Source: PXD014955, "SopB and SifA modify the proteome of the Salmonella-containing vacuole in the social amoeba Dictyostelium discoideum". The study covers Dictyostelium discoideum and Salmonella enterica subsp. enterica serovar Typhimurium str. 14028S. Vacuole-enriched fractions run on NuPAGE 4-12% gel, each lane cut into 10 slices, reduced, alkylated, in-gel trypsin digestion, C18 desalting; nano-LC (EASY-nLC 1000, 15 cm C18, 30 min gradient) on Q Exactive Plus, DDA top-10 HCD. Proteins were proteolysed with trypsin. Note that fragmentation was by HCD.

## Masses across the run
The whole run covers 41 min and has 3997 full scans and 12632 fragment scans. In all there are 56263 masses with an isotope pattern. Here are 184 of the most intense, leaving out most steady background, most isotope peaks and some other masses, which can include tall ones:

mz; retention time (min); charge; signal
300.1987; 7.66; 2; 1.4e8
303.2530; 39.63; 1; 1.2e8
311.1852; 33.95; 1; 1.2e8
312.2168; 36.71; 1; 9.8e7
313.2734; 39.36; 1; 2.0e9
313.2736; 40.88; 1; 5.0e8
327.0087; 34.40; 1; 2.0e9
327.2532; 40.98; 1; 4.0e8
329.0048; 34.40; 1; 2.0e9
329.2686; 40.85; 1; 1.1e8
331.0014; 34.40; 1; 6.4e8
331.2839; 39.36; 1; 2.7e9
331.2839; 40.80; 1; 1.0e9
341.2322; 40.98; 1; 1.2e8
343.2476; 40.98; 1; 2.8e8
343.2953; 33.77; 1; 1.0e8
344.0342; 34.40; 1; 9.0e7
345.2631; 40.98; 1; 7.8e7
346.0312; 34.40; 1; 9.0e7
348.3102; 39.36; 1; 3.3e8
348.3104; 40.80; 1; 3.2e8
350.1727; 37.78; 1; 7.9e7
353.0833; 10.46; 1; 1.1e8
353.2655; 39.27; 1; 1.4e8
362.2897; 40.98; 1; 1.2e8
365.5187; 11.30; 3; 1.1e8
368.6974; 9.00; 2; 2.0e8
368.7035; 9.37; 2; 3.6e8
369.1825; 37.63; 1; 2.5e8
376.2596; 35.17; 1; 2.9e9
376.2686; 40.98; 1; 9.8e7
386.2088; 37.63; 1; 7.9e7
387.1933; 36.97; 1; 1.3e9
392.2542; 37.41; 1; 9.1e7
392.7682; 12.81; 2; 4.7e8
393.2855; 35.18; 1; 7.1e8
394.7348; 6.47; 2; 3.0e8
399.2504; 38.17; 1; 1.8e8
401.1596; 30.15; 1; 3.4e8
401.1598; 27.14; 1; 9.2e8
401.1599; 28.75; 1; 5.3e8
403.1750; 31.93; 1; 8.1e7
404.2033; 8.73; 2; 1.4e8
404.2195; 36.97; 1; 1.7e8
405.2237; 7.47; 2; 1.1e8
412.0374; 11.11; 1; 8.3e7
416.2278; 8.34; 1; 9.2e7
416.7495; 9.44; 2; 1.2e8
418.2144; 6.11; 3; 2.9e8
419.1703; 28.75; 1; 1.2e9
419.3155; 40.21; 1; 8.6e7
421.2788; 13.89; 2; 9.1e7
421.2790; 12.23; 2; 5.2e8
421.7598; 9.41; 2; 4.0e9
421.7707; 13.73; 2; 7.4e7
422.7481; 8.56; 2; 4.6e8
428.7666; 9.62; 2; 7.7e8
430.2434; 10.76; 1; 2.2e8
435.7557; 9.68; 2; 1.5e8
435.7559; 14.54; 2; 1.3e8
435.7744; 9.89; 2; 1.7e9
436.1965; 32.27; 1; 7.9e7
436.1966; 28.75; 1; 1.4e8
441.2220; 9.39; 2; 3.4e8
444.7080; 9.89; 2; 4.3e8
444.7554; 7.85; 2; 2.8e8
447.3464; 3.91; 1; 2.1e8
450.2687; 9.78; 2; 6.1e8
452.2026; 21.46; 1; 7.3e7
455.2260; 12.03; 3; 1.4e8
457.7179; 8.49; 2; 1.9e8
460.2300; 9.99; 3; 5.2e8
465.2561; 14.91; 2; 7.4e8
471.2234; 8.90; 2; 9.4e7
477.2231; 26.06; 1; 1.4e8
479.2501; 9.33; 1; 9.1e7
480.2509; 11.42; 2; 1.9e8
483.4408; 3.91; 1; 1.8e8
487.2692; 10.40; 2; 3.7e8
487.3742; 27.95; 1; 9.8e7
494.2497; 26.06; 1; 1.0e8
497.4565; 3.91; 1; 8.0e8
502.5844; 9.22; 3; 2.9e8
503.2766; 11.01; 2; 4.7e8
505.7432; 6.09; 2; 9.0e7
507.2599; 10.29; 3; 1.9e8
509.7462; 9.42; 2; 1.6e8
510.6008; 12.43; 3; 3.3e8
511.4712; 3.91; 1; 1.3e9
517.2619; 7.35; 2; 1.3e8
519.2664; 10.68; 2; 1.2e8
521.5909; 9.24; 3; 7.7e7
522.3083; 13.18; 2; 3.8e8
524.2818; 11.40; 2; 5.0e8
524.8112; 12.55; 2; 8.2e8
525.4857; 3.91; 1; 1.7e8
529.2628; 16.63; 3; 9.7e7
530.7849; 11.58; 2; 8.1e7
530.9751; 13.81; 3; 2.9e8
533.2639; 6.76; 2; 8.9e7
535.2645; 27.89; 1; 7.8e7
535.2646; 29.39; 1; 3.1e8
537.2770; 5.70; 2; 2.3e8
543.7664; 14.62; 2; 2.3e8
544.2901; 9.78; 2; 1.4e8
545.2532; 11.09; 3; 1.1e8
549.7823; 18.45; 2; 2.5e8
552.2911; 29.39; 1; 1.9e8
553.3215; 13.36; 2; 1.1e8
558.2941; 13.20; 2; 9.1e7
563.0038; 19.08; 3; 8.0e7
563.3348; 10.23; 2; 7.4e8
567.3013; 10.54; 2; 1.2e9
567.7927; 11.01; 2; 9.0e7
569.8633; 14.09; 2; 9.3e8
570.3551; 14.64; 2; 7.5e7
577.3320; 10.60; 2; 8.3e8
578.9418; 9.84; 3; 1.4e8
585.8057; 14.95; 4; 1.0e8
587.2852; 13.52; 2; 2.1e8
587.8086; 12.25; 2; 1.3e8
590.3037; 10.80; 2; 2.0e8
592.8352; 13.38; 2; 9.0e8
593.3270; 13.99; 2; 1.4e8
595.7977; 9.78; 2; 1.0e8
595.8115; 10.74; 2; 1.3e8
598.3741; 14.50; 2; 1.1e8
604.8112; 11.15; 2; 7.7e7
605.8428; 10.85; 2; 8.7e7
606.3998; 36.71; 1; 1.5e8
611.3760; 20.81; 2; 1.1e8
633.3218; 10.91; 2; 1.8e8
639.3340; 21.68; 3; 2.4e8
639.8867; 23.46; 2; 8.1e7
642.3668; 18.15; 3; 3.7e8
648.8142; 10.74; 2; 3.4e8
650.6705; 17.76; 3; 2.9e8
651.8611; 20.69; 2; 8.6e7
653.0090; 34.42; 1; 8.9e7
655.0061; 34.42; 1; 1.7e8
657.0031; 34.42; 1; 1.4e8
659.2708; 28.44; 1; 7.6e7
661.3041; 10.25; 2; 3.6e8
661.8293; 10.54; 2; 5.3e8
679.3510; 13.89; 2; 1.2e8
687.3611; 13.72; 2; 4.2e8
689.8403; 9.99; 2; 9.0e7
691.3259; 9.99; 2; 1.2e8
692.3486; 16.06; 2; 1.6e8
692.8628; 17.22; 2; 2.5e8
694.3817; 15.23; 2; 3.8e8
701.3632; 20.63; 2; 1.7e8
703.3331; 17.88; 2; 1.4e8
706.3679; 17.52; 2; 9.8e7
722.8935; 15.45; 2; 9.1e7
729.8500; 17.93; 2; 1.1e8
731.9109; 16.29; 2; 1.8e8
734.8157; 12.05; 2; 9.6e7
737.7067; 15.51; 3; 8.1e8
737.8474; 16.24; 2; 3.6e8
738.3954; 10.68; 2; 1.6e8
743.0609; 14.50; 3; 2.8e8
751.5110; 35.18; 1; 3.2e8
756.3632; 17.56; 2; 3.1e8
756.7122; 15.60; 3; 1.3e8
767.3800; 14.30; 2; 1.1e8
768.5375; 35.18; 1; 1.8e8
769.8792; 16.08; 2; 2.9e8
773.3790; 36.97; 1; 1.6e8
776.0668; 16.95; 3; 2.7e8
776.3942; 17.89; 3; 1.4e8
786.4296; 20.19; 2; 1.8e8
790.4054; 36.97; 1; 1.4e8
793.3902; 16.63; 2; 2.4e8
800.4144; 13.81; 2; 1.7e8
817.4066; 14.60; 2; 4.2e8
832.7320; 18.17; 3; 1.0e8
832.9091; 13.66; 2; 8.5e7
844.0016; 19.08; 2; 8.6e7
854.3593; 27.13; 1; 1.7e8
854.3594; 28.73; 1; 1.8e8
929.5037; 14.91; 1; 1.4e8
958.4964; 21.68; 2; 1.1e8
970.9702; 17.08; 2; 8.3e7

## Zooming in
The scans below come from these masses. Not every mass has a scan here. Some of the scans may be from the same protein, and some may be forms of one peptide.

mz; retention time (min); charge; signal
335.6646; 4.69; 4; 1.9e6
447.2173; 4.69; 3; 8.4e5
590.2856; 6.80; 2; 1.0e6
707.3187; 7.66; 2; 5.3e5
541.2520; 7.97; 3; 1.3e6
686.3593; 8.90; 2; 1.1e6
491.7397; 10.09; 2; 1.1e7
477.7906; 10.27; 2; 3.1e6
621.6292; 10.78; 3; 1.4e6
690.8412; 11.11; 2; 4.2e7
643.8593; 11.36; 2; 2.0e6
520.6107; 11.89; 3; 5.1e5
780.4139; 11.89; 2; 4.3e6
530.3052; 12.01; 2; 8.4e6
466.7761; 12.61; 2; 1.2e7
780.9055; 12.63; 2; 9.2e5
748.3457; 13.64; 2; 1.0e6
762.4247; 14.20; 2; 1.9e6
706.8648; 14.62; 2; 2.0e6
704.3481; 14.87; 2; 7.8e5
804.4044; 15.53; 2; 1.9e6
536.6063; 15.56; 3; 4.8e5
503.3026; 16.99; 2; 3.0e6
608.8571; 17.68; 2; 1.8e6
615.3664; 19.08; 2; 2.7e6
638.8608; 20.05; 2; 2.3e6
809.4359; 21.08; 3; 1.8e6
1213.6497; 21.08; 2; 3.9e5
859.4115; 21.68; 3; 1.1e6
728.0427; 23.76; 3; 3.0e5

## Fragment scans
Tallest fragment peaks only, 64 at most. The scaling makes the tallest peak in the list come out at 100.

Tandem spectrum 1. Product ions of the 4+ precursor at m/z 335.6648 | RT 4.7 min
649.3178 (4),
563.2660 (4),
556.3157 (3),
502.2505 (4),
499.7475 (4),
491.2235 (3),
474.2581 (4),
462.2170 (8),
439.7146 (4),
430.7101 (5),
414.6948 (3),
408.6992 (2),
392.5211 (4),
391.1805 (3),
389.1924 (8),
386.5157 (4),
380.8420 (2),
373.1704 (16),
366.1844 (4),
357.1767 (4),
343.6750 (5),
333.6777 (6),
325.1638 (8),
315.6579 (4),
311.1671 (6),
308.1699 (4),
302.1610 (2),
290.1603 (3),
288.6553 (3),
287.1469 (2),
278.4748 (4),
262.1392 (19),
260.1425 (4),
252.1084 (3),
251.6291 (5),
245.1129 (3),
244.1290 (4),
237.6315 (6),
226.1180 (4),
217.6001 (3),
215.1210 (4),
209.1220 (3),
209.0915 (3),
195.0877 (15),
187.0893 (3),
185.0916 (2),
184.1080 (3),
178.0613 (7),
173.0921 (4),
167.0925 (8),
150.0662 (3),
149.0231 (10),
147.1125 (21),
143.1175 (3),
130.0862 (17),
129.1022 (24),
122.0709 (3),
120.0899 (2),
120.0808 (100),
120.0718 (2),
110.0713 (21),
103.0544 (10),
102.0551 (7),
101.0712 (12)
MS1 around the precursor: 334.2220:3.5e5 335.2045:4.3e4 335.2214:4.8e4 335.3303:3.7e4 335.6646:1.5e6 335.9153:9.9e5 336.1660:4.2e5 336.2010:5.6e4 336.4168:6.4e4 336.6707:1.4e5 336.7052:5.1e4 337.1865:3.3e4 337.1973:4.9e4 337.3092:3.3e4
Ions assigned: 147.1125 is y1, 262.1392 is y2, 391.1805 is y3, 462.2170 is y4, 563.2660 is y5, 414.6948 is y7++, 499.7475 is y9++, 649.3178 is b6, 325.1638 is b6++, 389.1924 is b7++, 439.7146 is b8++, 129.1022 is y1-H2O, 130.0862 is y1-NH3, 244.1290 is y2-H2O, 245.1129 is y2-NH3, 373.1704 is y3-H2O, 430.7101 is b8-H2O++, 167.0925 is internal GH-CO, 173.0921 is internal TA, 195.0877 is internal GH, 252.1084 is internal GHG, 308.1699 is internal HGL, 101.0712 is imm. Q, 102.0551 is imm. E, 110.0713 is imm. H, 120.0808 is imm. F
First choice: FGHGLHQTAEDK (prob. 99%)
Source protein: Large ribosomal subunit protein uL3 (rpl3, P34113)

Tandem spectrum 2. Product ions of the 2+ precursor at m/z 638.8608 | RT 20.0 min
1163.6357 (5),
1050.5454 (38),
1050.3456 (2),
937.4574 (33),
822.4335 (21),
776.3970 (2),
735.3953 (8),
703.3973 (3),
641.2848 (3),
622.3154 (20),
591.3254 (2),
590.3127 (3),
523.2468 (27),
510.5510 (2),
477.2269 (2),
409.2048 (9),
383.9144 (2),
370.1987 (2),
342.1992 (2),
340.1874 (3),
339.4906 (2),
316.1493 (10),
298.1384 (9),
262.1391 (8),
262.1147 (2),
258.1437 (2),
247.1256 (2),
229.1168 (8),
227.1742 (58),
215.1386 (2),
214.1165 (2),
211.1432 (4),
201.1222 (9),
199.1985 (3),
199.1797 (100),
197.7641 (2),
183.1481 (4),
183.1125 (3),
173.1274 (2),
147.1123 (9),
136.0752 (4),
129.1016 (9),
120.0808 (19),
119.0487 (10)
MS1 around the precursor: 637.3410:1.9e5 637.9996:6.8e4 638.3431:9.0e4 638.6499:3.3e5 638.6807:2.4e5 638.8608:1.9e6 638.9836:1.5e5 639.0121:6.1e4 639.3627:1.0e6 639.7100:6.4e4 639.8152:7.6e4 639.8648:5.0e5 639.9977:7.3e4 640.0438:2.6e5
Ions assigned: 147.1123 is y1, 262.1391 is y2, 409.2048 is y3, 523.2468 is y4, 622.3154 is y5, 735.3953 is y6, 822.4335 is y7, 937.4574 is y8, 1050.5454 is y9, 1163.6357 is y10, 227.1742 is b2, 129.1016 is y1-H2O, 199.1797 is a2, 173.1274 is internal SL-CO, 183.1125 is internal SL-H2O, 201.1222 is internal SL, 214.1165 is internal VN, 229.1168 is internal ID, 262.1147 is internal NF, 298.1384 is internal IDS-H2O, 316.1493 is internal IDS, 342.1992 is internal LID, 120.0808 is imm. F
First choice: LLIDSLVNFDK (prob. 99%)
Source protein: Glycoside hydrolase family 42 N-terminal domain-containing protein (DDB_G0281313, Q54UB6)

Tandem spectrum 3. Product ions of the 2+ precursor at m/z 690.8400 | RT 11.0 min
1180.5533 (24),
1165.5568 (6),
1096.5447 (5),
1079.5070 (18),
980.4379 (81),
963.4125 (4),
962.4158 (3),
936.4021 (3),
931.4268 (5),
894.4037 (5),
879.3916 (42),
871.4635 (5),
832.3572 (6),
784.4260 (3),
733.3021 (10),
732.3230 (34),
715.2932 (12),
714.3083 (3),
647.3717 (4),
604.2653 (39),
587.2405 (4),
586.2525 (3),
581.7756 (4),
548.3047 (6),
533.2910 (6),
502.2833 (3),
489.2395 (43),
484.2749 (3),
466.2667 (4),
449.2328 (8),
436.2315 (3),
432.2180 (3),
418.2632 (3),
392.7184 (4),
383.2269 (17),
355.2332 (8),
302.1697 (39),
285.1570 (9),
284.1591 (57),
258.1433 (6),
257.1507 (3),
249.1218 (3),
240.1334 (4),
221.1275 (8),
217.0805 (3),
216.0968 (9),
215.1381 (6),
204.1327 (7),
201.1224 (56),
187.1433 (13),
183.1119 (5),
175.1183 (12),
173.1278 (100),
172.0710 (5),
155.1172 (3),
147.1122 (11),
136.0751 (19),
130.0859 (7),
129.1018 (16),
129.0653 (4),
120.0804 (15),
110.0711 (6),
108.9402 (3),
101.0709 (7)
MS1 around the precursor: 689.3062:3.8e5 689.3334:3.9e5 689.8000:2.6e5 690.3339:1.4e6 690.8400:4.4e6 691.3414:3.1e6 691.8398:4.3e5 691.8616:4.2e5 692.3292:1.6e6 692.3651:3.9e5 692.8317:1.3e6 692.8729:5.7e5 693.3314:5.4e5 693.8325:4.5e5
Ions assigned: 175.1183 is y1, 432.2180 is y3, 489.2395 is y4, 604.2653 is y5, 732.3230 is y6, 879.3916 is y7, 980.4379 is y8, 1079.5070 is y9, 1180.5533 is y10, 201.1224 is b2, 302.1697 is b3, 502.2833 is b5, 586.2525 is y5-H2O, 587.2405 is y5-NH3, 714.3083 is y6-H2O, 715.2932 is y6-NH3, 963.4125 is y8-NH3, 581.7756 is y10-H2O++, 183.1119 is b2-H2O, 284.1591 is b3-H2O, 383.2269 is b4-H2O, 484.2749 is b5-H2O, 173.1278 is a2, 187.1433 is internal IT-CO, 215.1381 is internal IT, 221.1275 is internal TF-CO, 249.1218 is internal TF, 101.0709 is imm. Q, 120.0804 is imm. F
First choice: SITVTFQN(+0.98)GEQR (prob. 99%)
Source protein: Cell surface glycoprotein gp138A (GP138A, P34115) (or a close relative)

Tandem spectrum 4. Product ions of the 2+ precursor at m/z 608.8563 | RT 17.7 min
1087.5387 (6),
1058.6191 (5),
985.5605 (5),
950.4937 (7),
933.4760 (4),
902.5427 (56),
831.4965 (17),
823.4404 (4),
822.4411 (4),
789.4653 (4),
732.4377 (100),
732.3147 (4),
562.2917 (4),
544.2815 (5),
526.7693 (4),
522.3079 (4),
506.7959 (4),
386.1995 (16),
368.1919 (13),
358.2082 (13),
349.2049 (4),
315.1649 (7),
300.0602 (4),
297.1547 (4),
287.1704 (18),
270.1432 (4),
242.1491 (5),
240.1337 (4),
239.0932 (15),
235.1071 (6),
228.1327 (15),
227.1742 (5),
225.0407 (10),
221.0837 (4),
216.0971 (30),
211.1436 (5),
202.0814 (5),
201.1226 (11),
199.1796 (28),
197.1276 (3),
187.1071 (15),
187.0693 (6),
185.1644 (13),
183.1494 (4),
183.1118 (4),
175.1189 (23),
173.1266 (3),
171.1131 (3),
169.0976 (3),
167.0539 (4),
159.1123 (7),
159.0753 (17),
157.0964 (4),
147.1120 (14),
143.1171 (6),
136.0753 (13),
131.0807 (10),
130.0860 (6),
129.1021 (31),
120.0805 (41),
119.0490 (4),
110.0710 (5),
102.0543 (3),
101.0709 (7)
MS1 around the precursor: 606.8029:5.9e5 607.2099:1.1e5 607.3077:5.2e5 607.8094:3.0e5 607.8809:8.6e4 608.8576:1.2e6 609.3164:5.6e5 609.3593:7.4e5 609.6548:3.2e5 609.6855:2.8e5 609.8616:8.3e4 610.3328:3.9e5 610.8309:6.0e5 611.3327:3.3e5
Ions assigned: 175.1189 is y1, 522.3079 is y4, 732.4377 is y6, 831.4965 is y7, 902.5427 is y8, 1058.6191 is y10, 159.0753 is b2, 216.0971 is b3, 315.1649 is b4, 386.1995 is b5, 358.2082 is y3-NH3, 297.1547 is b4-H2O, 368.1919 is b5-H2O, 131.0807 is a2, 287.1704 is a4, 129.1021 is internal GV-CO, 143.1171 is internal VA-CO, 157.0964 is internal GV, 171.1131 is internal VA, 173.1266 is internal SL-CO, 183.1118 is internal SL-H2O, 183.1494 is internal PI-CO, 197.1276 is internal VP, 201.1226 is internal SL, 211.1436 is internal PI, 228.1327 is internal AGV, 235.1071 is internal FS, 120.0805 is imm. F
First choice: SAGVAVPIFSLR (prob. 99%)
Source protein: 4-alpha-glucanotransferase (DDB_G0284259, Q54PW3)

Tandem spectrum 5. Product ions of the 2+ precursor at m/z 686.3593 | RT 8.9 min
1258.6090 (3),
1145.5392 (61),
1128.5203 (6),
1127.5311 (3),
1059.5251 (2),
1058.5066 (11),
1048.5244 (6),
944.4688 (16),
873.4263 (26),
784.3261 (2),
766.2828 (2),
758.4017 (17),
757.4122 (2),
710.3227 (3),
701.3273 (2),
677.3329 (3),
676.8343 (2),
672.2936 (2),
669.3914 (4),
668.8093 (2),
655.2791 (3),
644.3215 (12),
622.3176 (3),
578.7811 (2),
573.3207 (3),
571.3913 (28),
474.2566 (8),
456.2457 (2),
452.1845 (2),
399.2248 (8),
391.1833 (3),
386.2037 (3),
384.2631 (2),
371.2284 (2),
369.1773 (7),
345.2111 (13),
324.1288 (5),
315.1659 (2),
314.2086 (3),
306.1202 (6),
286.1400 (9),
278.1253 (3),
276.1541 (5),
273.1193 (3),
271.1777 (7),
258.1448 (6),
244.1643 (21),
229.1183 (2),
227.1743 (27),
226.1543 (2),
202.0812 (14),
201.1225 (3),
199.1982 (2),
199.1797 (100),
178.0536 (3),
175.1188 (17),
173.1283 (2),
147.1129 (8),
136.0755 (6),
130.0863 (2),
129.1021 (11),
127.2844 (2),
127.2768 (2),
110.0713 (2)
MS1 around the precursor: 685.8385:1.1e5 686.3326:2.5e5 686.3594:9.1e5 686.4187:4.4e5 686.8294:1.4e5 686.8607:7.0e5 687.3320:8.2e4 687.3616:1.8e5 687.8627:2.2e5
Ions assigned: 147.1129 is y1, 244.1643 is y2, 345.2111 is y3, 474.2566 is y4, 573.3207 is y5, 758.4017 is y7, 873.4263 is y8, 944.4688 is y9, 1058.5066 is y10, 1145.5392 is y11, 1258.6090 is y12, 227.1743 is b2, 314.2086 is b3, 129.1021 is y1-H2O, 130.0863 is y1-NH3, 226.1543 is y2-H2O, 456.2457 is y4-H2O, 1127.5311 is y11-H2O, 1128.5203 is y11-NH3, 199.1797 is a2, 173.1283 is internal IS-CO, 201.1225 is internal IS, 202.0812 is internal SN, 229.1183 is internal VE, 273.1193 is internal SNA, 315.1659 is internal ISN, 386.2037 is internal ISNA
First choice: IISNADANVETPK (prob. 99%)
Source protein: Probable ATP-dependent RNA helicase ddx27 (ddx27, Q54TJ4)

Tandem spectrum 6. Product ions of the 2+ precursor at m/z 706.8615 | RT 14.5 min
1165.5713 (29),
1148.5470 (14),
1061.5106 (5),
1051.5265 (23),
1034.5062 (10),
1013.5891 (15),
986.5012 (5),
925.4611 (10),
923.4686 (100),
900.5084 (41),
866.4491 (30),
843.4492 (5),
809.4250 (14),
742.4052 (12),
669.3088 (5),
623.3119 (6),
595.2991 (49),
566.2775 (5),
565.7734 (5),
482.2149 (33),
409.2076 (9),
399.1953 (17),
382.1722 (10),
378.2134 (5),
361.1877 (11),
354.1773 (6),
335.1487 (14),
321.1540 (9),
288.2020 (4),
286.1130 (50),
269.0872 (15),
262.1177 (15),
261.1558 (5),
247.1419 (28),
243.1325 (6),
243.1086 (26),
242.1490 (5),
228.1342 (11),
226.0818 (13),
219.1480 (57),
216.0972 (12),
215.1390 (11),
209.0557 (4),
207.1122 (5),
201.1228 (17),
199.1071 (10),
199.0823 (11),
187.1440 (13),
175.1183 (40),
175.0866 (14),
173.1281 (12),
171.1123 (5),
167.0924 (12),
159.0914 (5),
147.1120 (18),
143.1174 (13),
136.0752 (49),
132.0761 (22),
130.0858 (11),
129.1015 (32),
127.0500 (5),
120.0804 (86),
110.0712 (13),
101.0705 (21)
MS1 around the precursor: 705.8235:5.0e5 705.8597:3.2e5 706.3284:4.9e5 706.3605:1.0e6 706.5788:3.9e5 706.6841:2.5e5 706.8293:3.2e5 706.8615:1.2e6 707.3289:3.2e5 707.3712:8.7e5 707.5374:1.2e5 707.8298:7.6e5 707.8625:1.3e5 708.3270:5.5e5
Ions assigned: 175.1183 is y1, 335.1487 is y2, 482.2149 is y3, 595.2991 is y4, 809.4250 is y6, 866.4491 is y7, 923.4686 is y8, 1051.5265 is y9, 1165.5713 is y10, 247.1419 is b2, 361.1877 is b3, 1034.5062 is y9-NH3, 1148.5470 is y10-NH3, 219.1480 is a2, 187.1440 is internal TI-CO, 215.1390 is internal TI, 216.0972 is internal GGT, 243.1086 is internal NQ, 261.1558 is internal IF, 262.1177 is internal FN, 101.0705 is imm. Q, 120.0804 is imm. F
First choice: VFNQGGTIIFC(+57.02)R via the M+1 peak (prob. 99%)
Source protein: Probable ATP-dependent RNA helicase ddx27 (ddx27, Q54TJ4)

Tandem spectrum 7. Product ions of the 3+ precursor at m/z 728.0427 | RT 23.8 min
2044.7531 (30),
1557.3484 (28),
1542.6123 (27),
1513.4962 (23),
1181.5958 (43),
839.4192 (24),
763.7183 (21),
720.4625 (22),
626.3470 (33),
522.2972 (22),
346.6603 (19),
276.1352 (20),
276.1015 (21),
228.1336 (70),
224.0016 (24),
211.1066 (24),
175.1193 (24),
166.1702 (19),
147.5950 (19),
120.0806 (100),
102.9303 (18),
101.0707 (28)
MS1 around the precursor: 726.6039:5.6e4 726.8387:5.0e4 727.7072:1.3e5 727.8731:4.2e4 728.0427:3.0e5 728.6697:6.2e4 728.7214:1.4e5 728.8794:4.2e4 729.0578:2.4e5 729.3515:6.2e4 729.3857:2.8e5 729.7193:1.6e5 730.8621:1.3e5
Ions assigned: 522.2972 is y4, 1181.5958 is y10, 228.1336 is b2, 626.3470 is b6, 211.1066 is b2-NH3, 276.1015 is internal M(+15.99)Q, 101.0707 is imm. Q, 120.0806 is imm. F
First choice: VQVDALM(+15.99)QVTSTLEQEFVK via the M+1 peak (prob. 60%)
Source protein: Probable ATP-dependent RNA helicase ddx27 (ddx27, Q54TJ4), if the peptide is right

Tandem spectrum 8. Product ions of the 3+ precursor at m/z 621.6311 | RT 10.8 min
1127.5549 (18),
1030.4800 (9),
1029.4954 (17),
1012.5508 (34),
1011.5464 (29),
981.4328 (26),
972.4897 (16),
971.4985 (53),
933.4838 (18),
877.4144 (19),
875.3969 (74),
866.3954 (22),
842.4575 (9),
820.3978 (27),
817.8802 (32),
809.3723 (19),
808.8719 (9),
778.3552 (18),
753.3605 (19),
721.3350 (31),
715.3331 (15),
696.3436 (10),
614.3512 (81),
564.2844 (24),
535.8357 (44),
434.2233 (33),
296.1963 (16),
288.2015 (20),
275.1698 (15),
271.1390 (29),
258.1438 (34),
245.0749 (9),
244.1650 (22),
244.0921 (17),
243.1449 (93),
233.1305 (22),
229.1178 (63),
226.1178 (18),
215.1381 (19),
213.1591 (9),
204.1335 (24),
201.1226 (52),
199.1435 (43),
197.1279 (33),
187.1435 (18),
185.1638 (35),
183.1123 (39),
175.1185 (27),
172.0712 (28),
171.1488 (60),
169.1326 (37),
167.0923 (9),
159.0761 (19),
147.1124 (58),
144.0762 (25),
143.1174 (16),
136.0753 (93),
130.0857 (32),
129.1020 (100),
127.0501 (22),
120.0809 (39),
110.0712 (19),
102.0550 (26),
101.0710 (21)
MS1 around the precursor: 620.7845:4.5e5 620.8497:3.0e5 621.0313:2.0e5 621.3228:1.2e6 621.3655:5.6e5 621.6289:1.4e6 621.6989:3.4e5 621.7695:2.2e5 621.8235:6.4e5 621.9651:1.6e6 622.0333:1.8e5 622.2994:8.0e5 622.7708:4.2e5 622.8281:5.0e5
Ions assigned: 147.1124 is y1, 434.2233 is y4, 721.3350 is y7, 820.3978 is y8, 933.4838 is y9, 1127.5549 is y10, 564.2844 is y10++, 696.3436 is y12++, 753.3605 is y13++, 817.8802 is y14++, 875.3969 is y15++, 229.1178 is b2, 715.3331 is b12++, 129.1020 is y1-H2O, 130.0857 is y1-NH3, 258.1438 is y2-H2O, 808.8719 is y14-H2O++, 809.3723 is y14-NH3++, 866.3954 is y15-H2O++, 201.1226 is a2, 102.0550 is imm. E, 110.0712 is imm. H, 136.0753 is imm. Y
First choice: IDENYTH(+57.02)LVATDGTEK (prob. 70%)
Source protein: Cell surface glycoprotein gp138A (GP138A, P34115), if the peptide is right

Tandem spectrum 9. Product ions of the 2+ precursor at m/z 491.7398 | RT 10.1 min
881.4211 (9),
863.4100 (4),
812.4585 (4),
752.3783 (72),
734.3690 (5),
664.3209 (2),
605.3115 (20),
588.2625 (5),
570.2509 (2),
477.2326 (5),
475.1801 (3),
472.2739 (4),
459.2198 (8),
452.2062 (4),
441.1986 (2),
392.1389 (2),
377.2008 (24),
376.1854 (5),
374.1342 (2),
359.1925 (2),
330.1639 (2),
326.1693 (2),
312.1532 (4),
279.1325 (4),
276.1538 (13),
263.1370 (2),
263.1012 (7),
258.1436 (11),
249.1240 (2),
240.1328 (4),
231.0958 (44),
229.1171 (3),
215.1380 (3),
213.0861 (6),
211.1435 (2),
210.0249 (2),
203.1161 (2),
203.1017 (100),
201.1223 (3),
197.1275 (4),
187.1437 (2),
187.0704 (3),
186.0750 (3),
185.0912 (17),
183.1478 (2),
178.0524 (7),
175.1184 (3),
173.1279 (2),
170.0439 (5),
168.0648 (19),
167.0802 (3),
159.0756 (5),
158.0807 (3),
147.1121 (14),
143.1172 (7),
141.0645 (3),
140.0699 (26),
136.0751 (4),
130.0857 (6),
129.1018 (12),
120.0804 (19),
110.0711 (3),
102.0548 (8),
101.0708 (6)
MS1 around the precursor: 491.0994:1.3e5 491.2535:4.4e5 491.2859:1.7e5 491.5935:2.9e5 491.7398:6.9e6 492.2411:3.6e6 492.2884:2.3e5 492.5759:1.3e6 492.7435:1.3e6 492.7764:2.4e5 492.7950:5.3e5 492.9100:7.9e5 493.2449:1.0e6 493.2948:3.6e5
Ions assigned: 147.1121 is y1, 276.1538 is y2, 377.2008 is y3, 605.3115 is y5, 752.3783 is y6, 881.4211 is y7, 231.0958 is b2, 129.1018 is y1-H2O, 130.0857 is y1-NH3, 258.1436 is y2-H2O, 359.1925 is y3-H2O, 472.2739 is y4-H2O, 734.3690 is y6-H2O, 863.4100 is y7-H2O, 213.0861 is b2-H2O, 475.1801 is b4-H2O, 588.2625 is b5-H2O, 203.1017 is a2, 187.1437 is internal LT-CO, 197.1275 is internal LT-H2O, 201.1223 is internal DL-CO, 215.1380 is internal LT, 229.1171 is internal DL, 263.1012 is internal FD, 312.1532 is internal DLT-H2O, 330.1639 is internal DLT, 376.1854 is internal FDL, 477.2326 is internal FDLT, 102.0548 is imm. E, 120.0804 is imm. F
First choice: TEFDLTEK (prob. 99%)
Source protein: Large ribosomal subunit protein uL3 (rpl3, P34113)

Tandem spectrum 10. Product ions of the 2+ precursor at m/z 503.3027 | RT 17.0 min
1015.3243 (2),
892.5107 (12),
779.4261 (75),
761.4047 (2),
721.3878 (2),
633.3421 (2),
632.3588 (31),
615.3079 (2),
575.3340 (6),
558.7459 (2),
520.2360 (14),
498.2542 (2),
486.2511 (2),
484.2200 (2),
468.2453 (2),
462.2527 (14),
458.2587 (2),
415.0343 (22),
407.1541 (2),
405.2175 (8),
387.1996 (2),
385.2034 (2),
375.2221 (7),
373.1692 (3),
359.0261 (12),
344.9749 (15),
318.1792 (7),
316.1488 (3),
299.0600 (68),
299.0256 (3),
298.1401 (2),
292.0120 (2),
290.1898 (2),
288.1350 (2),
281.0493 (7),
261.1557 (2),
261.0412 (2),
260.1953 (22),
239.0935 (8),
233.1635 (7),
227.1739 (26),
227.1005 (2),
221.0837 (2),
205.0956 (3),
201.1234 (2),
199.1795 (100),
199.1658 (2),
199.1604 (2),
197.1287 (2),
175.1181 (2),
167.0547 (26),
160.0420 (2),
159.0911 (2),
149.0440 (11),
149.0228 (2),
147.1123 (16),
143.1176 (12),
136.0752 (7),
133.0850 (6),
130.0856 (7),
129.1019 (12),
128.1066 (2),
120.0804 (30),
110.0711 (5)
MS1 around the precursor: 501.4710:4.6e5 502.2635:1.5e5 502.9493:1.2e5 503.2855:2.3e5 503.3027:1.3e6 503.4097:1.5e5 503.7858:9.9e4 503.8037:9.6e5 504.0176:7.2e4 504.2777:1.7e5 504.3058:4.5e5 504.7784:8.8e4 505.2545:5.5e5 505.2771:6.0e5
Ions assigned: 147.1123 is y1, 260.1953 is y2, 375.2221 is y3, 462.2527 is y4, 575.3340 is y5, 632.3588 is y6, 779.4261 is y7, 892.5107 is y8, 227.1739 is b2, 129.1019 is y1-H2O, 130.0856 is y1-NH3, 199.1795 is a2, 201.1234 is internal LS, 205.0956 is internal FG, 298.1401 is internal LSD-H2O, 316.1488 is internal LSD, 318.1792 is internal IFG, 373.1692 is internal GLSD, 120.0804 is imm. F
First choice: IIFGLSDLK (prob. 99%)
Source protein: Probable ATP-dependent RNA helicase ddx27 (ddx27, Q54TJ4)

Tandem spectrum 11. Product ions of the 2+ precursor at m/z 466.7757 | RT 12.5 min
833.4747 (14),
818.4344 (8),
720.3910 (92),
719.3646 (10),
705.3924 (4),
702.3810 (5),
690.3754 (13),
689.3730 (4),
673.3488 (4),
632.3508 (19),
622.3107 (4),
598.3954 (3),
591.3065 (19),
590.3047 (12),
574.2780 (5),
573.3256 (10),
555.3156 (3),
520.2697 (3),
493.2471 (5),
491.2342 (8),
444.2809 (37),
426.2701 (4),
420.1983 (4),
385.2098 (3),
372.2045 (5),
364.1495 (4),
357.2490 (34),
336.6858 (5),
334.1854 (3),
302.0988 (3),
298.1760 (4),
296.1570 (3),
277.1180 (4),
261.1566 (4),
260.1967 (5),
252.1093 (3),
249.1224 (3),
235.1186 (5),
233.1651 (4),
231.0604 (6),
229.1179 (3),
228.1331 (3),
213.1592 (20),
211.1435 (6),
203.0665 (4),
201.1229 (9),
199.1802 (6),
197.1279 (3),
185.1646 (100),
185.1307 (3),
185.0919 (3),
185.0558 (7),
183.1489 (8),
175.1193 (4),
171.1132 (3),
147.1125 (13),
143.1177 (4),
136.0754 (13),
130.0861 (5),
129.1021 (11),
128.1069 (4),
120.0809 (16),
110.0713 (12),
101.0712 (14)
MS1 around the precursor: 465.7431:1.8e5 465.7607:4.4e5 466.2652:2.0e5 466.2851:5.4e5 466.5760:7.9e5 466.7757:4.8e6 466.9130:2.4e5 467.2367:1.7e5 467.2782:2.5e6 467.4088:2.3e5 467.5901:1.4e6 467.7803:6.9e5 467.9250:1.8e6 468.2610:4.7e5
Ions assigned: 147.1125 is y1, 260.1967 is y2, 357.2490 is y3, 444.2809 is y4, 573.3256 is y5, 720.3910 is y6, 833.4747 is y7, 213.1592 is b2, 673.3488 is b6, 129.1021 is y1-H2O, 130.0861 is y1-NH3, 426.2701 is y4-H2O, 555.3156 is y5-H2O, 702.3810 is y6-H2O, 185.1646 is a2, 183.1489 is internal PI-CO, 185.0919 is internal SP, 211.1435 is internal PI, 249.1224 is internal FE-CO, 277.1180 is internal FE, 298.1760 is internal SPI, 364.1495 is internal FES, 120.0809 is imm. F
First choice: VIFESPIK (prob. 99%)
Source protein: Cell surface glycoprotein gp138A (GP138A, P34115)

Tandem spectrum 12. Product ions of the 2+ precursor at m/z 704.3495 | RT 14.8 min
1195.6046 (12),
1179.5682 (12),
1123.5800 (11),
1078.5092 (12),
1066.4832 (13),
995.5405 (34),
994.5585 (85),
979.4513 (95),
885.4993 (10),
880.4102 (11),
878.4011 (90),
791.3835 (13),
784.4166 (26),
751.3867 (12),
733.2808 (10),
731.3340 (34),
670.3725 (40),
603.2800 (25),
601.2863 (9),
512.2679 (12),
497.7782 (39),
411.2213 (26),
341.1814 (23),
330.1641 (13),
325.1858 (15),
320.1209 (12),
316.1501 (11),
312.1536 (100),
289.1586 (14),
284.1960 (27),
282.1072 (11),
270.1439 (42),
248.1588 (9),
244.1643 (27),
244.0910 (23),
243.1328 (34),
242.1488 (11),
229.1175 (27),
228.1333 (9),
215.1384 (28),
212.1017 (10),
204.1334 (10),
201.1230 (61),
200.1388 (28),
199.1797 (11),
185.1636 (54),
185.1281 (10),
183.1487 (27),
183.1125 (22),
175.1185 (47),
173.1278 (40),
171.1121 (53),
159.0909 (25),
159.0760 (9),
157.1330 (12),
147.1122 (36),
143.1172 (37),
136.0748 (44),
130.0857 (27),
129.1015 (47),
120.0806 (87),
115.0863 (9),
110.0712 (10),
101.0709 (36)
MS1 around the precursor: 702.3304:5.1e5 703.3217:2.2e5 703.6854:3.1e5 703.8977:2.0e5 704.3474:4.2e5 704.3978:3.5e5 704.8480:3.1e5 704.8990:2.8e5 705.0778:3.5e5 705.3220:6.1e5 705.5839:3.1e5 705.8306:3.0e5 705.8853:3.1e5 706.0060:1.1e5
Ions assigned: 175.1185 is y1, 603.2800 is y5, 731.3340 is y6, 878.4011 is y7, 979.4513 is y8, 1078.5092 is y9, 1179.5682 is y10, 229.1175 is b2, 330.1641 is b3, 312.1536 is b3-H2O, 411.2213 is b4-H2O, 512.2679 is b5-H2O, 201.1230 is a2, 101.0709 is imm. Q, 120.0806 is imm. F
First choice: (+27.99)-SITVTFQNGEQR (prob. 40%) or S(+27.99)ITVTFQNGEQR (prob. 35%) or SIT(+27.99)VTFQNGEQR (prob. 10%)
Localization is not certain.
Source protein: Cell surface glycoprotein gp138A (GP138A, P34115) (or a close relative)

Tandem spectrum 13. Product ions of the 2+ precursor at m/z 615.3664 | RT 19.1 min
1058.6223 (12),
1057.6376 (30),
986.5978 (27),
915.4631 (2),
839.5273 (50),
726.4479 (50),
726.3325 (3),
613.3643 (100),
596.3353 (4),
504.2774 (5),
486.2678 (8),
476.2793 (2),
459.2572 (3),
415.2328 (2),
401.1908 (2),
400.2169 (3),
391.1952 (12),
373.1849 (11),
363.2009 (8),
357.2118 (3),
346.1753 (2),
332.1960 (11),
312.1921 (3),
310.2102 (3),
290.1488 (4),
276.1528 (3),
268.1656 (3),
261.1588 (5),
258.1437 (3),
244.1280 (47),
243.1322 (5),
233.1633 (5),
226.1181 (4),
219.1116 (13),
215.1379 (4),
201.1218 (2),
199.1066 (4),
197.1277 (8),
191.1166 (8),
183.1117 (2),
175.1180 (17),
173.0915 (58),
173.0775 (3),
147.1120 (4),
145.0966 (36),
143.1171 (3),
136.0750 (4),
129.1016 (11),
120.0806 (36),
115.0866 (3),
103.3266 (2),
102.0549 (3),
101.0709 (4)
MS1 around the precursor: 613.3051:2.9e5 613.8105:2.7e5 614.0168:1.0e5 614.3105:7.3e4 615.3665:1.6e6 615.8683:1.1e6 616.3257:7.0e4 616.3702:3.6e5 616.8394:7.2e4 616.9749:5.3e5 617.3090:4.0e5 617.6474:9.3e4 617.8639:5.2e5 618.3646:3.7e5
Ions assigned: 175.1180 is y1, 613.3643 is y5, 726.4479 is y6, 839.5273 is y7, 986.5978 is y8, 1057.6376 is y9, 173.0915 is b2, 244.1280 is b3, 391.1952 is b4, 504.2774 is b5, 400.2169 is y3-NH3, 596.3353 is y5-NH3, 226.1181 is b3-H2O, 373.1849 is b4-H2O, 486.2678 is b5-H2O, 145.0966 is a2, 363.2009 is a4, 191.1166 is internal AF-CO, 197.1277 is internal PV, 215.1379 is internal LE-CO, 219.1116 is internal AF, 233.1633 is internal FL-CO, 243.1322 is internal LE, 261.1588 is internal FL, 290.1488 is internal AAF, 310.2102 is internal LPV, 332.1960 is internal AFL, 102.0549 is imm. E, 120.0806 is imm. F
First choice: TAAFLLPVLER (prob. 99%)
Source protein: Probable ATP-dependent RNA helicase ddx27 (ddx27, Q54TJ4)

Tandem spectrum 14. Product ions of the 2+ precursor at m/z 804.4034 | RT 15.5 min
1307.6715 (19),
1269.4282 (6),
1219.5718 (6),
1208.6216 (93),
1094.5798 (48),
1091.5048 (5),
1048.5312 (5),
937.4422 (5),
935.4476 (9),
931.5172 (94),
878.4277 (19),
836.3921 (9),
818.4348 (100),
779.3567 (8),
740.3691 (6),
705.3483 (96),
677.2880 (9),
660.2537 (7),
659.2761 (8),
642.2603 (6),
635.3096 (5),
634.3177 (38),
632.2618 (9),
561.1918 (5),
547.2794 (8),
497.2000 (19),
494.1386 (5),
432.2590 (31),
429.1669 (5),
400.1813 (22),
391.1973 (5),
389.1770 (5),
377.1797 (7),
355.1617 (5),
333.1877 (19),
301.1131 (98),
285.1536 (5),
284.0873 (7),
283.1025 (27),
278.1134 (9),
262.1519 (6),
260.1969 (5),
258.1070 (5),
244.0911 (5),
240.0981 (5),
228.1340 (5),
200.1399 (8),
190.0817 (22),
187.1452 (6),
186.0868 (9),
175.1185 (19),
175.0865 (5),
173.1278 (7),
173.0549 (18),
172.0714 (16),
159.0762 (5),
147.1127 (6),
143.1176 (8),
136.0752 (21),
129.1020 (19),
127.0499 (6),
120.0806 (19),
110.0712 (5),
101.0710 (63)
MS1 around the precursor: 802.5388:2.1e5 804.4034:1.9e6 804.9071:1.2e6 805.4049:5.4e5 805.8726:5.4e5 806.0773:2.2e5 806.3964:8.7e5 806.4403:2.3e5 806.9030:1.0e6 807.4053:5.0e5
Ions assigned: 175.1185 is y1, 262.1519 is y2, 333.1877 is y3, 432.2590 is y4, 547.2794 is y5, 634.3177 is y6, 705.3483 is y7, 818.4348 is y8, 931.5172 is y9, 1094.5798 is y10, 1208.6216 is y11, 173.0549 is b2, 301.1131 is b3, 400.1813 is b4, 677.2880 is b6, 283.1025 is b3-H2O, 284.0873 is b3-NH3, 497.2000 is b5-NH3, 659.2761 is b6-H2O, 660.2537 is b6-NH3, 159.0762 is internal AS, 186.0868 is internal GQ, 200.1399 is internal QV-CO, 228.1340 is internal QV, 278.1134 is internal NY, 285.1536 is internal GQV, 377.1797 is internal VNY, 391.1973 is internal NYL, 101.0710 is imm. Q, 136.0752 is imm. Y
First choice: DGQVNYLLASDVASR (prob. 99%)
Source protein: Probable ATP-dependent RNA helicase ddx27 (ddx27, Q54TJ4)

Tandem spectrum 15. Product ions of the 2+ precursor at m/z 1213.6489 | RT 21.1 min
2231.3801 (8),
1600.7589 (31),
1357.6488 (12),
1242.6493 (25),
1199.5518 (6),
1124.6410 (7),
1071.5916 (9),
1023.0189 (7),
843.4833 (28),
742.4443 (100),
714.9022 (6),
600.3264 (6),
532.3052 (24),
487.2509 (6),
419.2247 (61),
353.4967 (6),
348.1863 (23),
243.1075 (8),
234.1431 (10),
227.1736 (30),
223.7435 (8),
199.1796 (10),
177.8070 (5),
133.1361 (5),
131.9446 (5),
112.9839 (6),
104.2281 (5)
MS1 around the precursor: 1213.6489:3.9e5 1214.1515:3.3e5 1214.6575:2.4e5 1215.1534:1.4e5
Ions assigned: 234.1431 is y2, 348.1863 is y3, 419.2247 is y4, 532.3052 is y5, 742.4443 is y7, 843.4833 is y8, 1071.5916 is y10, 1242.6493 is y12, 1600.7589 is y15, 227.1736 is b2, 199.1796 is a2
First choice: LIITGTNLGWDGNDITPIIANSK (prob. 90%)
Source protein: Cell surface glycoprotein gp138A (GP138A, P34115)

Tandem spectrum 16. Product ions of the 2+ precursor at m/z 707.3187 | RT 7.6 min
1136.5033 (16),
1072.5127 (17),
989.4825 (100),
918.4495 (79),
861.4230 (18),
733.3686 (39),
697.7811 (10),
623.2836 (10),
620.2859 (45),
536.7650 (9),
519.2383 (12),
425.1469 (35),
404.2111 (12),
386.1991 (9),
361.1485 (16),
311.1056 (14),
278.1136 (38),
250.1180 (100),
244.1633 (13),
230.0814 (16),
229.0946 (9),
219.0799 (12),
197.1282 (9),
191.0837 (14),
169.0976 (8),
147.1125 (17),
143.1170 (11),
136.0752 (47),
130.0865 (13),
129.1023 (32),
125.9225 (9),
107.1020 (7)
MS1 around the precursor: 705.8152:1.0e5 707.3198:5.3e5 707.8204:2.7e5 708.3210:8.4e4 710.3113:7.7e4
Ions assigned: 147.1125 is y1, 404.2111 is y3, 519.2383 is y4, 620.2859 is y5, 733.3686 is y6, 861.4230 is y8, 918.4495 is y9, 989.4825 is y10, 278.1136 is b2, 425.1469 is b3, 129.1023 is y1-H2O, 130.0865 is y1-NH3, 386.1991 is y3-H2O, 361.1485 is b3-CH4SO, 250.1180 is a2, 191.0837 is internal M(+15.99)A-CO, 219.0799 is internal M(+15.99)A, 311.1056 is internal YM(+15.99), 136.0752 is imm. Y
First choice: NYM(+15.99)AGGALTDQEK (prob. 99%)
Source protein: Probable ATP-dependent RNA helicase ddx27 (ddx27, Q54TJ4)

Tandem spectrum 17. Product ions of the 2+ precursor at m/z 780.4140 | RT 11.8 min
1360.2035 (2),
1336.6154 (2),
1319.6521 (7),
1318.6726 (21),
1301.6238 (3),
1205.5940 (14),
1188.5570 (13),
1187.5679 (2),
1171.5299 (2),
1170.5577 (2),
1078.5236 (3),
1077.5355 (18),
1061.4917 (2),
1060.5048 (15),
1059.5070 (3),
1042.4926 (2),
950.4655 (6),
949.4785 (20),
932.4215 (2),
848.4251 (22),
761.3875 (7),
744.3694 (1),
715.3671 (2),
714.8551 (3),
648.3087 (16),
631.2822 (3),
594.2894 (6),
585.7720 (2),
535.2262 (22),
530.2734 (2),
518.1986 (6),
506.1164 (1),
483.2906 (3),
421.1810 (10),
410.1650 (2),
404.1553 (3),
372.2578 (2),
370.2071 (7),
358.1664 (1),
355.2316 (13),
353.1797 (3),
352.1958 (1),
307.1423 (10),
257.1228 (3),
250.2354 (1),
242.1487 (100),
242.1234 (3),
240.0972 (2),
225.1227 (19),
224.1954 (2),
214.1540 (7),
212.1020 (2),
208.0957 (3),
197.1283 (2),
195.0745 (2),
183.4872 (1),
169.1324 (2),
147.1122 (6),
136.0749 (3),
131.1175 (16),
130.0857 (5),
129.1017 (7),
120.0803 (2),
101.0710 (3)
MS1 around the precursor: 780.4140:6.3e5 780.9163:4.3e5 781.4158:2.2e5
Ions assigned: 147.1122 is y1, 307.1423 is y2, 421.1810 is y3, 535.2262 is y4, 648.3087 is y5, 761.3875 is y6, 848.4251 is y7, 949.4785 is y8, 1077.5355 is y9, 1205.5940 is y10, 1318.6726 is y11, 242.1487 is b2, 355.2316 is b3, 483.2906 is b4, 129.1017 is y1-H2O, 130.0857 is y1-NH3, 404.1553 is y3-NH3, 518.1986 is y4-NH3, 631.2822 is y5-NH3, 744.3694 is y6-NH3, 1060.5048 is y9-NH3, 1187.5679 is y10-H2O, 1188.5570 is y10-NH3, 594.2894 is y10-H2O++, 225.1227 is b2-NH3, 214.1540 is a2, 257.1228 is internal QQ, 370.2071 is internal QIQ, 101.0710 is imm. Q
First choice: IQIQQTSLLNNC(+57.02)K (prob. 99%)
Source protein: Cell surface glycoprotein gp138A (GP138A, P34115)

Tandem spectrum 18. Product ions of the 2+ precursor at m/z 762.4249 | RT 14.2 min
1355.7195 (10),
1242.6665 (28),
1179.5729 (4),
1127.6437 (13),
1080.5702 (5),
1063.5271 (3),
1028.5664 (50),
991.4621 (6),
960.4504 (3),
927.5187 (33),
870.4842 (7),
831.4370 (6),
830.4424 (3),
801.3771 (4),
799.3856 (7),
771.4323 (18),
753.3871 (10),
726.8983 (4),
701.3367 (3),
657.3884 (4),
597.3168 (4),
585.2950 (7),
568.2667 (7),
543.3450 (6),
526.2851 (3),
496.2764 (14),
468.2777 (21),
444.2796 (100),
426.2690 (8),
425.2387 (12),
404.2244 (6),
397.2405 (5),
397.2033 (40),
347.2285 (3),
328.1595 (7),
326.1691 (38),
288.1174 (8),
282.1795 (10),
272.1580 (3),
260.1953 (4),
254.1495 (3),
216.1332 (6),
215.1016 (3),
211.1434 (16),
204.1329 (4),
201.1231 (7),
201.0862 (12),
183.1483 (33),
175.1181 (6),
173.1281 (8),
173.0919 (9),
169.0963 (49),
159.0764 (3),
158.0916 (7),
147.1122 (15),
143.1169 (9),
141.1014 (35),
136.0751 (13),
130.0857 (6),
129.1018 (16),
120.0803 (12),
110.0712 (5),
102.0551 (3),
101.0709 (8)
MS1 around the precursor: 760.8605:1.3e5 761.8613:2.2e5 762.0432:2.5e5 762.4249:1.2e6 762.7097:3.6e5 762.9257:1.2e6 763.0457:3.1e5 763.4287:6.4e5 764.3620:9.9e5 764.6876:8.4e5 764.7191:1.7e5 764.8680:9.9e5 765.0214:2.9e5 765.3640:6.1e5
Ions assigned: 147.1122 is y1, 260.1953 is y2, 347.2285 is y3, 444.2796 is y4, 543.3450 is y5, 657.3884 is y6, 771.4323 is y7, 870.4842 is y8, 927.5187 is y9, 1028.5664 is y10, 1127.6437 is y11, 1242.6665 is y12, 726.8983 is y14++, 169.0963 is b2, 282.1795 is b3, 397.2033 is b4, 496.2764 is b5, 597.3168 is b6, 1080.5702 is b11, 129.1018 is y1-H2O, 130.0857 is y1-NH3, 426.2690 is y4-H2O, 1063.5271 is b11-NH3, 141.1014 is a2, 468.2777 is a5, 159.0764 is internal TG, 173.1281 is internal VT-CO, 183.1483 is internal PI-CO, 201.1231 is internal VT, 211.1434 is internal PI, 215.1016 is internal DV, 326.1691 is internal PID, 328.1595 is internal VNN, 397.2405 is internal VPSI, 425.2387 is internal PIDV, 526.2851 is internal PIDVT
First choice: APIDVTGVNNVPSIK (prob. 99%)
Source protein: Probable ATP-dependent RNA helicase ddx27 (ddx27, Q54TJ4)

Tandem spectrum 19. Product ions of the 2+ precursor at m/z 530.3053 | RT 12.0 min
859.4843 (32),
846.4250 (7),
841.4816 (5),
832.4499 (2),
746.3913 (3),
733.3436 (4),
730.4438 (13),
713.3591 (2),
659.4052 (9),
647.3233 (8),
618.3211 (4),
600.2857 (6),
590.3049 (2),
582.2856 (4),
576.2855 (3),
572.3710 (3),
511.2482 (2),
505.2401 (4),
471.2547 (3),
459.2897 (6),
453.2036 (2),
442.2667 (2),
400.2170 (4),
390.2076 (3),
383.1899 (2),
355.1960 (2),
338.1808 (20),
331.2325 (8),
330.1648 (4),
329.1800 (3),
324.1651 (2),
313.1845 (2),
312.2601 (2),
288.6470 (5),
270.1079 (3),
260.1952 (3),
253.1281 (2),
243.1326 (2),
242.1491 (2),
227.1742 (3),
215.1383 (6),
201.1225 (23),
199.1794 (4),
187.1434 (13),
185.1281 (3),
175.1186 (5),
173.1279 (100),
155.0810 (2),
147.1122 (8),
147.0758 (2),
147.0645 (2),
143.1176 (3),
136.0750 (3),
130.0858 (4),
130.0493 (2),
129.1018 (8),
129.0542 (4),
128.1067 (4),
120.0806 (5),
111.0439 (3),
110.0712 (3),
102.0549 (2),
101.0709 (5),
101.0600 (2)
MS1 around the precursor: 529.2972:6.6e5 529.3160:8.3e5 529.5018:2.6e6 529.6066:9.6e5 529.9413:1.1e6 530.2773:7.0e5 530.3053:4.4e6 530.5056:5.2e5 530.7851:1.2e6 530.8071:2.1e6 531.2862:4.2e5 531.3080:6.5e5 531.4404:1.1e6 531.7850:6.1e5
Ions assigned: 147.1122 is y1, 260.1952 is y2, 331.2325 is y3, 459.2897 is y4, 572.3710 is y5, 659.4052 is y6, 730.4438 is y7, 859.4843 is y8, 201.1225 is b2, 330.1648 is b3, 129.1018 is y1-H2O, 130.0858 is y1-NH3, 442.2667 is y4-NH3, 841.4816 is y8-H2O, 383.1899 is b4-H2O, 173.1279 is a2, 185.1281 is internal AI, 242.1491 is internal LQ, 243.1326 is internal IE, 313.1845 is internal LQA, 329.1800 is internal SLQ, 400.2170 is internal ASLQ, 101.0709 is imm. Q, 102.0549 is imm. E
First choice: SIEASLQAIK (prob. 99%)
Source protein: Large ribosomal subunit protein uL3 (rpl3, P34113)
Probable co-eluting peptide: TLLDIDNTR, charge 2, m/z 530.78; its peaks: 175.1186 is y1, 215.1383 is b2, 390.2076 is y3, 618.3211 is y5, 733.3436 is y6, 846.4250 is y7

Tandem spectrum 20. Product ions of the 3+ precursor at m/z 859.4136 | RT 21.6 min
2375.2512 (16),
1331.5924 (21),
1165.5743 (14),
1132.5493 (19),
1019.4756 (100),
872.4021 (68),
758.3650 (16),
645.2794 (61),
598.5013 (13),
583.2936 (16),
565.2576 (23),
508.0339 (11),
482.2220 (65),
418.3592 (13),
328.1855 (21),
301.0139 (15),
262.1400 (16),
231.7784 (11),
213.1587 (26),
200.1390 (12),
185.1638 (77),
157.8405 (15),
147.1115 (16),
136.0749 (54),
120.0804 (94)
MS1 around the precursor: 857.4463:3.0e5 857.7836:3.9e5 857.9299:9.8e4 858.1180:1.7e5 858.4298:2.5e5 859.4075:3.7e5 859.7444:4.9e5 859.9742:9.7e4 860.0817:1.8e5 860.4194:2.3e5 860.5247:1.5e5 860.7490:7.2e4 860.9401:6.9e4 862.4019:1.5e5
Ions assigned: 147.1115 is y1, 262.1400 is y2, 482.2220 is y4, 645.2794 is y5, 758.3650 is y6, 872.4021 is y7, 1019.4756 is y8, 1132.5493 is y9, 213.1587 is b2, 328.1855 is b3, 1331.5924 is b12, 185.1638 is a2, 120.0804 is imm. F, 136.0749 is imm. Y
First choice: VIDPSQNEVM(+15.99)SDLLFNLYGYDK (prob. 99%)
Source protein: Cell surface glycoprotein gp138A (GP138A, P34115) (or a close relative)

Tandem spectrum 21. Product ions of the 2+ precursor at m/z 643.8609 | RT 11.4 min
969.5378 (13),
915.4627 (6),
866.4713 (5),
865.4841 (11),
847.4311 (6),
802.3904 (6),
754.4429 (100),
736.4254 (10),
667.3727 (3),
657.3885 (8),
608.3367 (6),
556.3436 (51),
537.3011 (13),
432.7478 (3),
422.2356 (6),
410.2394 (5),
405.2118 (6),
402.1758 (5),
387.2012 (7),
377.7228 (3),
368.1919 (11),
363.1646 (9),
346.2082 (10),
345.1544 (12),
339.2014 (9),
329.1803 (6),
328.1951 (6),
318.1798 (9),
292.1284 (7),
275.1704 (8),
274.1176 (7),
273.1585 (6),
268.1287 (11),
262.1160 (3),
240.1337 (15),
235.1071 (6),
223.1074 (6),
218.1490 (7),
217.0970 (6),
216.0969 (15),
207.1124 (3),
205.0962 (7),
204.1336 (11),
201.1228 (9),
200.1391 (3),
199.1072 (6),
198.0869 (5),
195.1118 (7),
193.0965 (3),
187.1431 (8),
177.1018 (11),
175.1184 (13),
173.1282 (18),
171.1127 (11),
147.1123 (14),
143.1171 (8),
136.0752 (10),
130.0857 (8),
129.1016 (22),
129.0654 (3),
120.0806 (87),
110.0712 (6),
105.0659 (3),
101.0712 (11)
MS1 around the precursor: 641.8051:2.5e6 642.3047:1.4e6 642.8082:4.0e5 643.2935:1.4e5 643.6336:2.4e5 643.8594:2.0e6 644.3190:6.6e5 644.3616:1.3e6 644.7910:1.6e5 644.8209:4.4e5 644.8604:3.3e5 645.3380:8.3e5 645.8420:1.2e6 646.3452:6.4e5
Ions assigned: 147.1123 is y1, 218.1490 is y2, 346.2082 is y3, 556.3436 is y5, 657.3885 is y6, 754.4429 is y7, 377.7228 is y7++, 969.5378 is y9, 171.1127 is b2, 318.1798 is b3, 405.2118 is b4, 129.1016 is y1-H2O, 130.0857 is y1-NH3, 200.1391 is y2-H2O, 201.1228 is y2-NH3, 328.1951 is y3-H2O, 329.1803 is y3-NH3, 736.4254 is y7-H2O, 432.7478 is y8-H2O++, 387.2012 is b4-H2O, 143.1171 is a2, 177.1018 is internal GF-CO, 198.0869 is internal SQ-H2O, 199.1072 is internal PT, 205.0962 is internal GF, 207.1124 is internal FS-CO, 216.0969 is internal SQ, 217.0970 is internal FS-H2O, 235.1071 is internal FS, 274.1176 is internal GFS-H2O, 292.1284 is internal GFS, 339.2014 is internal PIQ, 345.1544 is internal FSQ-H2O, 363.1646 is internal FSQ, 410.2394 is internal PIQA, 537.3011 is internal PTPIQ, 608.3367 is internal PTPIQA, 101.0712 is imm. Q, 120.0806 is imm. F
First choice: LGFSQPTPIQAK (prob. 99%)
Source protein: Probable ATP-dependent RNA helicase ddx27 (ddx27, Q54TJ4)

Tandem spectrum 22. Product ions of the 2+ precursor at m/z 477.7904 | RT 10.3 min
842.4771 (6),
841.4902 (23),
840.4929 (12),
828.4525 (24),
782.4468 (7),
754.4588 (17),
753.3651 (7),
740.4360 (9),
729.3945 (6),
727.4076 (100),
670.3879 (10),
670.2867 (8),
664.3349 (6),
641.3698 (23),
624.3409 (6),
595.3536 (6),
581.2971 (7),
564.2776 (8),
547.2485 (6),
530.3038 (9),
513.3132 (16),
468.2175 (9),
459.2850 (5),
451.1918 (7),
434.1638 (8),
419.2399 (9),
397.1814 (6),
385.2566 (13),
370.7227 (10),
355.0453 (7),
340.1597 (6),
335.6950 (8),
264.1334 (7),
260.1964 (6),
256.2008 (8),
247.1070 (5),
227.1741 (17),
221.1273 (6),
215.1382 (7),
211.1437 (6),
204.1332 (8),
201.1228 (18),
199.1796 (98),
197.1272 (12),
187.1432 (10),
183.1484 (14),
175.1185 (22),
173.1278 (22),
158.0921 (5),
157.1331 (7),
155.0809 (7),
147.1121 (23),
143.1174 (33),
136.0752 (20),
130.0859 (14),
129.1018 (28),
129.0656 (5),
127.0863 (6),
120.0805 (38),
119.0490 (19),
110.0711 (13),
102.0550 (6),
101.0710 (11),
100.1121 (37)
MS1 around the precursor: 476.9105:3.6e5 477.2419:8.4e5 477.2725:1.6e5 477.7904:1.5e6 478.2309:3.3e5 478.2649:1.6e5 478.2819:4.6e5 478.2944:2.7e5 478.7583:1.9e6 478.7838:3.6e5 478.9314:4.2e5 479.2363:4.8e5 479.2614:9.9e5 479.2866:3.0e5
Ions assigned: 175.1185 is y1, 385.2566 is y3, 513.3132 is y4, 641.3698 is y5, 754.4588 is y6, 841.4902 is y7, 201.1228 is b2, 158.0921 is y1-NH3, 624.3409 is y5-NH3, 173.1278 is a2, 101.0710 is imm. Q
First choice: LSLQQPIR (prob. 99%)
Source protein: Probable ATP-dependent RNA helicase ddx27 (ddx27, Q54TJ4)

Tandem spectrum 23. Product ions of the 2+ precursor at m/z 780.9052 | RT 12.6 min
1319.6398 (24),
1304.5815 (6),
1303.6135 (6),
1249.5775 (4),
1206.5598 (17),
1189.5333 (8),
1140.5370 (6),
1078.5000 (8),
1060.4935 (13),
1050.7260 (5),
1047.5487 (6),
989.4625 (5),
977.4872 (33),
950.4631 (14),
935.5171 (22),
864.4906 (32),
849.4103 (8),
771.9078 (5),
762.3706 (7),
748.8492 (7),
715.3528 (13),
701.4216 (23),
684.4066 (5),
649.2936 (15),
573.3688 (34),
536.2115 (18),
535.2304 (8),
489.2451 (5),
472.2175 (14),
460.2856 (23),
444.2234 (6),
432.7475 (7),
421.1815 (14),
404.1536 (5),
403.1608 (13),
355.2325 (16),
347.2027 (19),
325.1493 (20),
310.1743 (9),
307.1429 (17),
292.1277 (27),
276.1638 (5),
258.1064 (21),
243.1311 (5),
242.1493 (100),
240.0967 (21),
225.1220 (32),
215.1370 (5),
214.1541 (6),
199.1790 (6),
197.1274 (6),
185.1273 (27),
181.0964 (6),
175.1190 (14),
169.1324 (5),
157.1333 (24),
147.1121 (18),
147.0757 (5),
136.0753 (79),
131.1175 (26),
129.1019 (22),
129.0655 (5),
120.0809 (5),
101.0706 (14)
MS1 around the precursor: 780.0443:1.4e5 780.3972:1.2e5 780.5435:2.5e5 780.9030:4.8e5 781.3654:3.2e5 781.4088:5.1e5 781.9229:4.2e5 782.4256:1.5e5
Relative to scan 17, this peptide measures about 0.98 Da heavier. Recurring here: scan 17's b2, b3, y1, y2 and y3. Shifted by that mass: that scan's y4 to 536.2115, y5 to 649.2936, y6 to 762.3706, y7 to 849.4103, y8 to 950.4631.
Ions assigned: 147.1121 is y1, 307.1429 is y2, 421.1815 is y3, 536.2115 is y4, 649.2936 is y5, 762.3706 is y6, 849.4103 is y7, 950.4631 is y8, 1078.5000 is y9, 1206.5598 is y10, 1319.6398 is y11, 242.1493 is b2, 355.2325 is b3, 129.1019 is y1-H2O, 404.1536 is y3-NH3, 1060.4935 is y9-H2O, 1189.5333 is y10-NH3, 715.3528 is y12-H2O++, 225.1220 is b2-NH3, 214.1541 is a2, 771.9078 is precursor-H2O++, 101.0706 is imm. Q
First choice: IQIQQTSLLN(+0.98)NC(+57.02)K (prob. 95%)
Source protein: Cell surface glycoprotein gp138A (GP138A, P34115)

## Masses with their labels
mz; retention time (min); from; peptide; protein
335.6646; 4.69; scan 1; FGHGLHQTAEDK; rpl3
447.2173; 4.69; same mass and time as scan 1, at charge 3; FGHGLHQTAEDK; rpl3
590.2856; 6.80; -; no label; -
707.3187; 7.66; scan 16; NYM(+15.99)AGGALTDQEK; ddx27
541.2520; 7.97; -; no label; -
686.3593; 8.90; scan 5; IISNADANVETPK; ddx27
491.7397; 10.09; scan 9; TEFDLTEK; rpl3
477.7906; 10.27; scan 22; LSLQQPIR; ddx27
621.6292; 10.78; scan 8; IDENYTH(+57.02)LVATDGTEK (uncertain); GP138A, if the peptide is right
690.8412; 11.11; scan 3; SITVTFQN(+0.98)GEQR; GP138A (or a close relative)
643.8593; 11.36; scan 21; LGFSQPTPIQAK; ddx27
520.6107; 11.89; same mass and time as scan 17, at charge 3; IQIQQTSLLNNC(+57.02)K; GP138A
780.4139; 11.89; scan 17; IQIQQTSLLNNC(+57.02)K; GP138A
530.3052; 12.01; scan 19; SIEASLQAIK; rpl3
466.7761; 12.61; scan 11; VIFESPIK; GP138A
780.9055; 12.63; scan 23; IQIQQTSLLN(+0.98)NC(+57.02)K; GP138A
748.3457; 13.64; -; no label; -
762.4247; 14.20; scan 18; APIDVTGVNNVPSIK; ddx27
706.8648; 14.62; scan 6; VFNQGGTIIFC(+57.02)R via the M+1 peak; ddx27
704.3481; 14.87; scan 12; (+27.99)-SITVTFQNGEQR (site uncertain); GP138A (or a close relative)
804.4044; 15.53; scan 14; DGQVNYLLASDVASR; ddx27
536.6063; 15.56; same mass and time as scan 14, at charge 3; DGQVNYLLASDVASR; ddx27
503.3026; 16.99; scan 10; IIFGLSDLK; ddx27
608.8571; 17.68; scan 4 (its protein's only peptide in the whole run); SAGVAVPIFSLR; 4-alpha-glucanotransferase (Q54PW3) (rests on one peptide)
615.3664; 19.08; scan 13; TAAFLLPVLER; ddx27
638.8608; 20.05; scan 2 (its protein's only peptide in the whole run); LLIDSLVNFDK; Glycoside hydrolase family 42 N-terminal domain-containing protein (Q54UB6) (rests on one peptide)
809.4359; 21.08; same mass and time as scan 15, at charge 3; LIITGTNLGWDGNDITPIIANSK; GP138A
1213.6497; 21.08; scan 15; LIITGTNLGWDGNDITPIIANSK; GP138A
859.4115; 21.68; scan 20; VIDPSQNEVM(+15.99)SDLLFNLYGYDK; GP138A (or a close relative)
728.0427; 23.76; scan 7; VQVDALM(+15.99)QVTSTLEQEFVK via the M+1 peak (uncertain); ddx27, if the peptide is right

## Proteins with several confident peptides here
- Scans 1, 9 and 19: 3 peptides of Large ribosomal subunit protein uL3 (rpl3, P34113). These scans cover residues 146-155, 304-311 and 373-384 of its 398 residues.
- Scans 3, 11, 12, 15, 17, 20 and 23: 5 peptides of Cell surface glycoprotein gp138A (GP138A, P34115). These scans cover residues 21-42, 152-159, 296-308, 448-470 and 484-495 of its 730 residues. 2 of the peptides could also come from a close relative. Scan 8 may belong here too.
- Scans 5, 6, 10, 13, 14, 16, 18, 21 and 22: 9 peptides of Probable ATP-dependent RNA helicase ddx27 (ddx27, Q54TJ4). These scans cover residues 208-219, 241-251, 387-394, 433-444, 454-462, 484-498, 609-621, 652-666 and 743-755 of its 783 residues. Scan 7 may belong here too.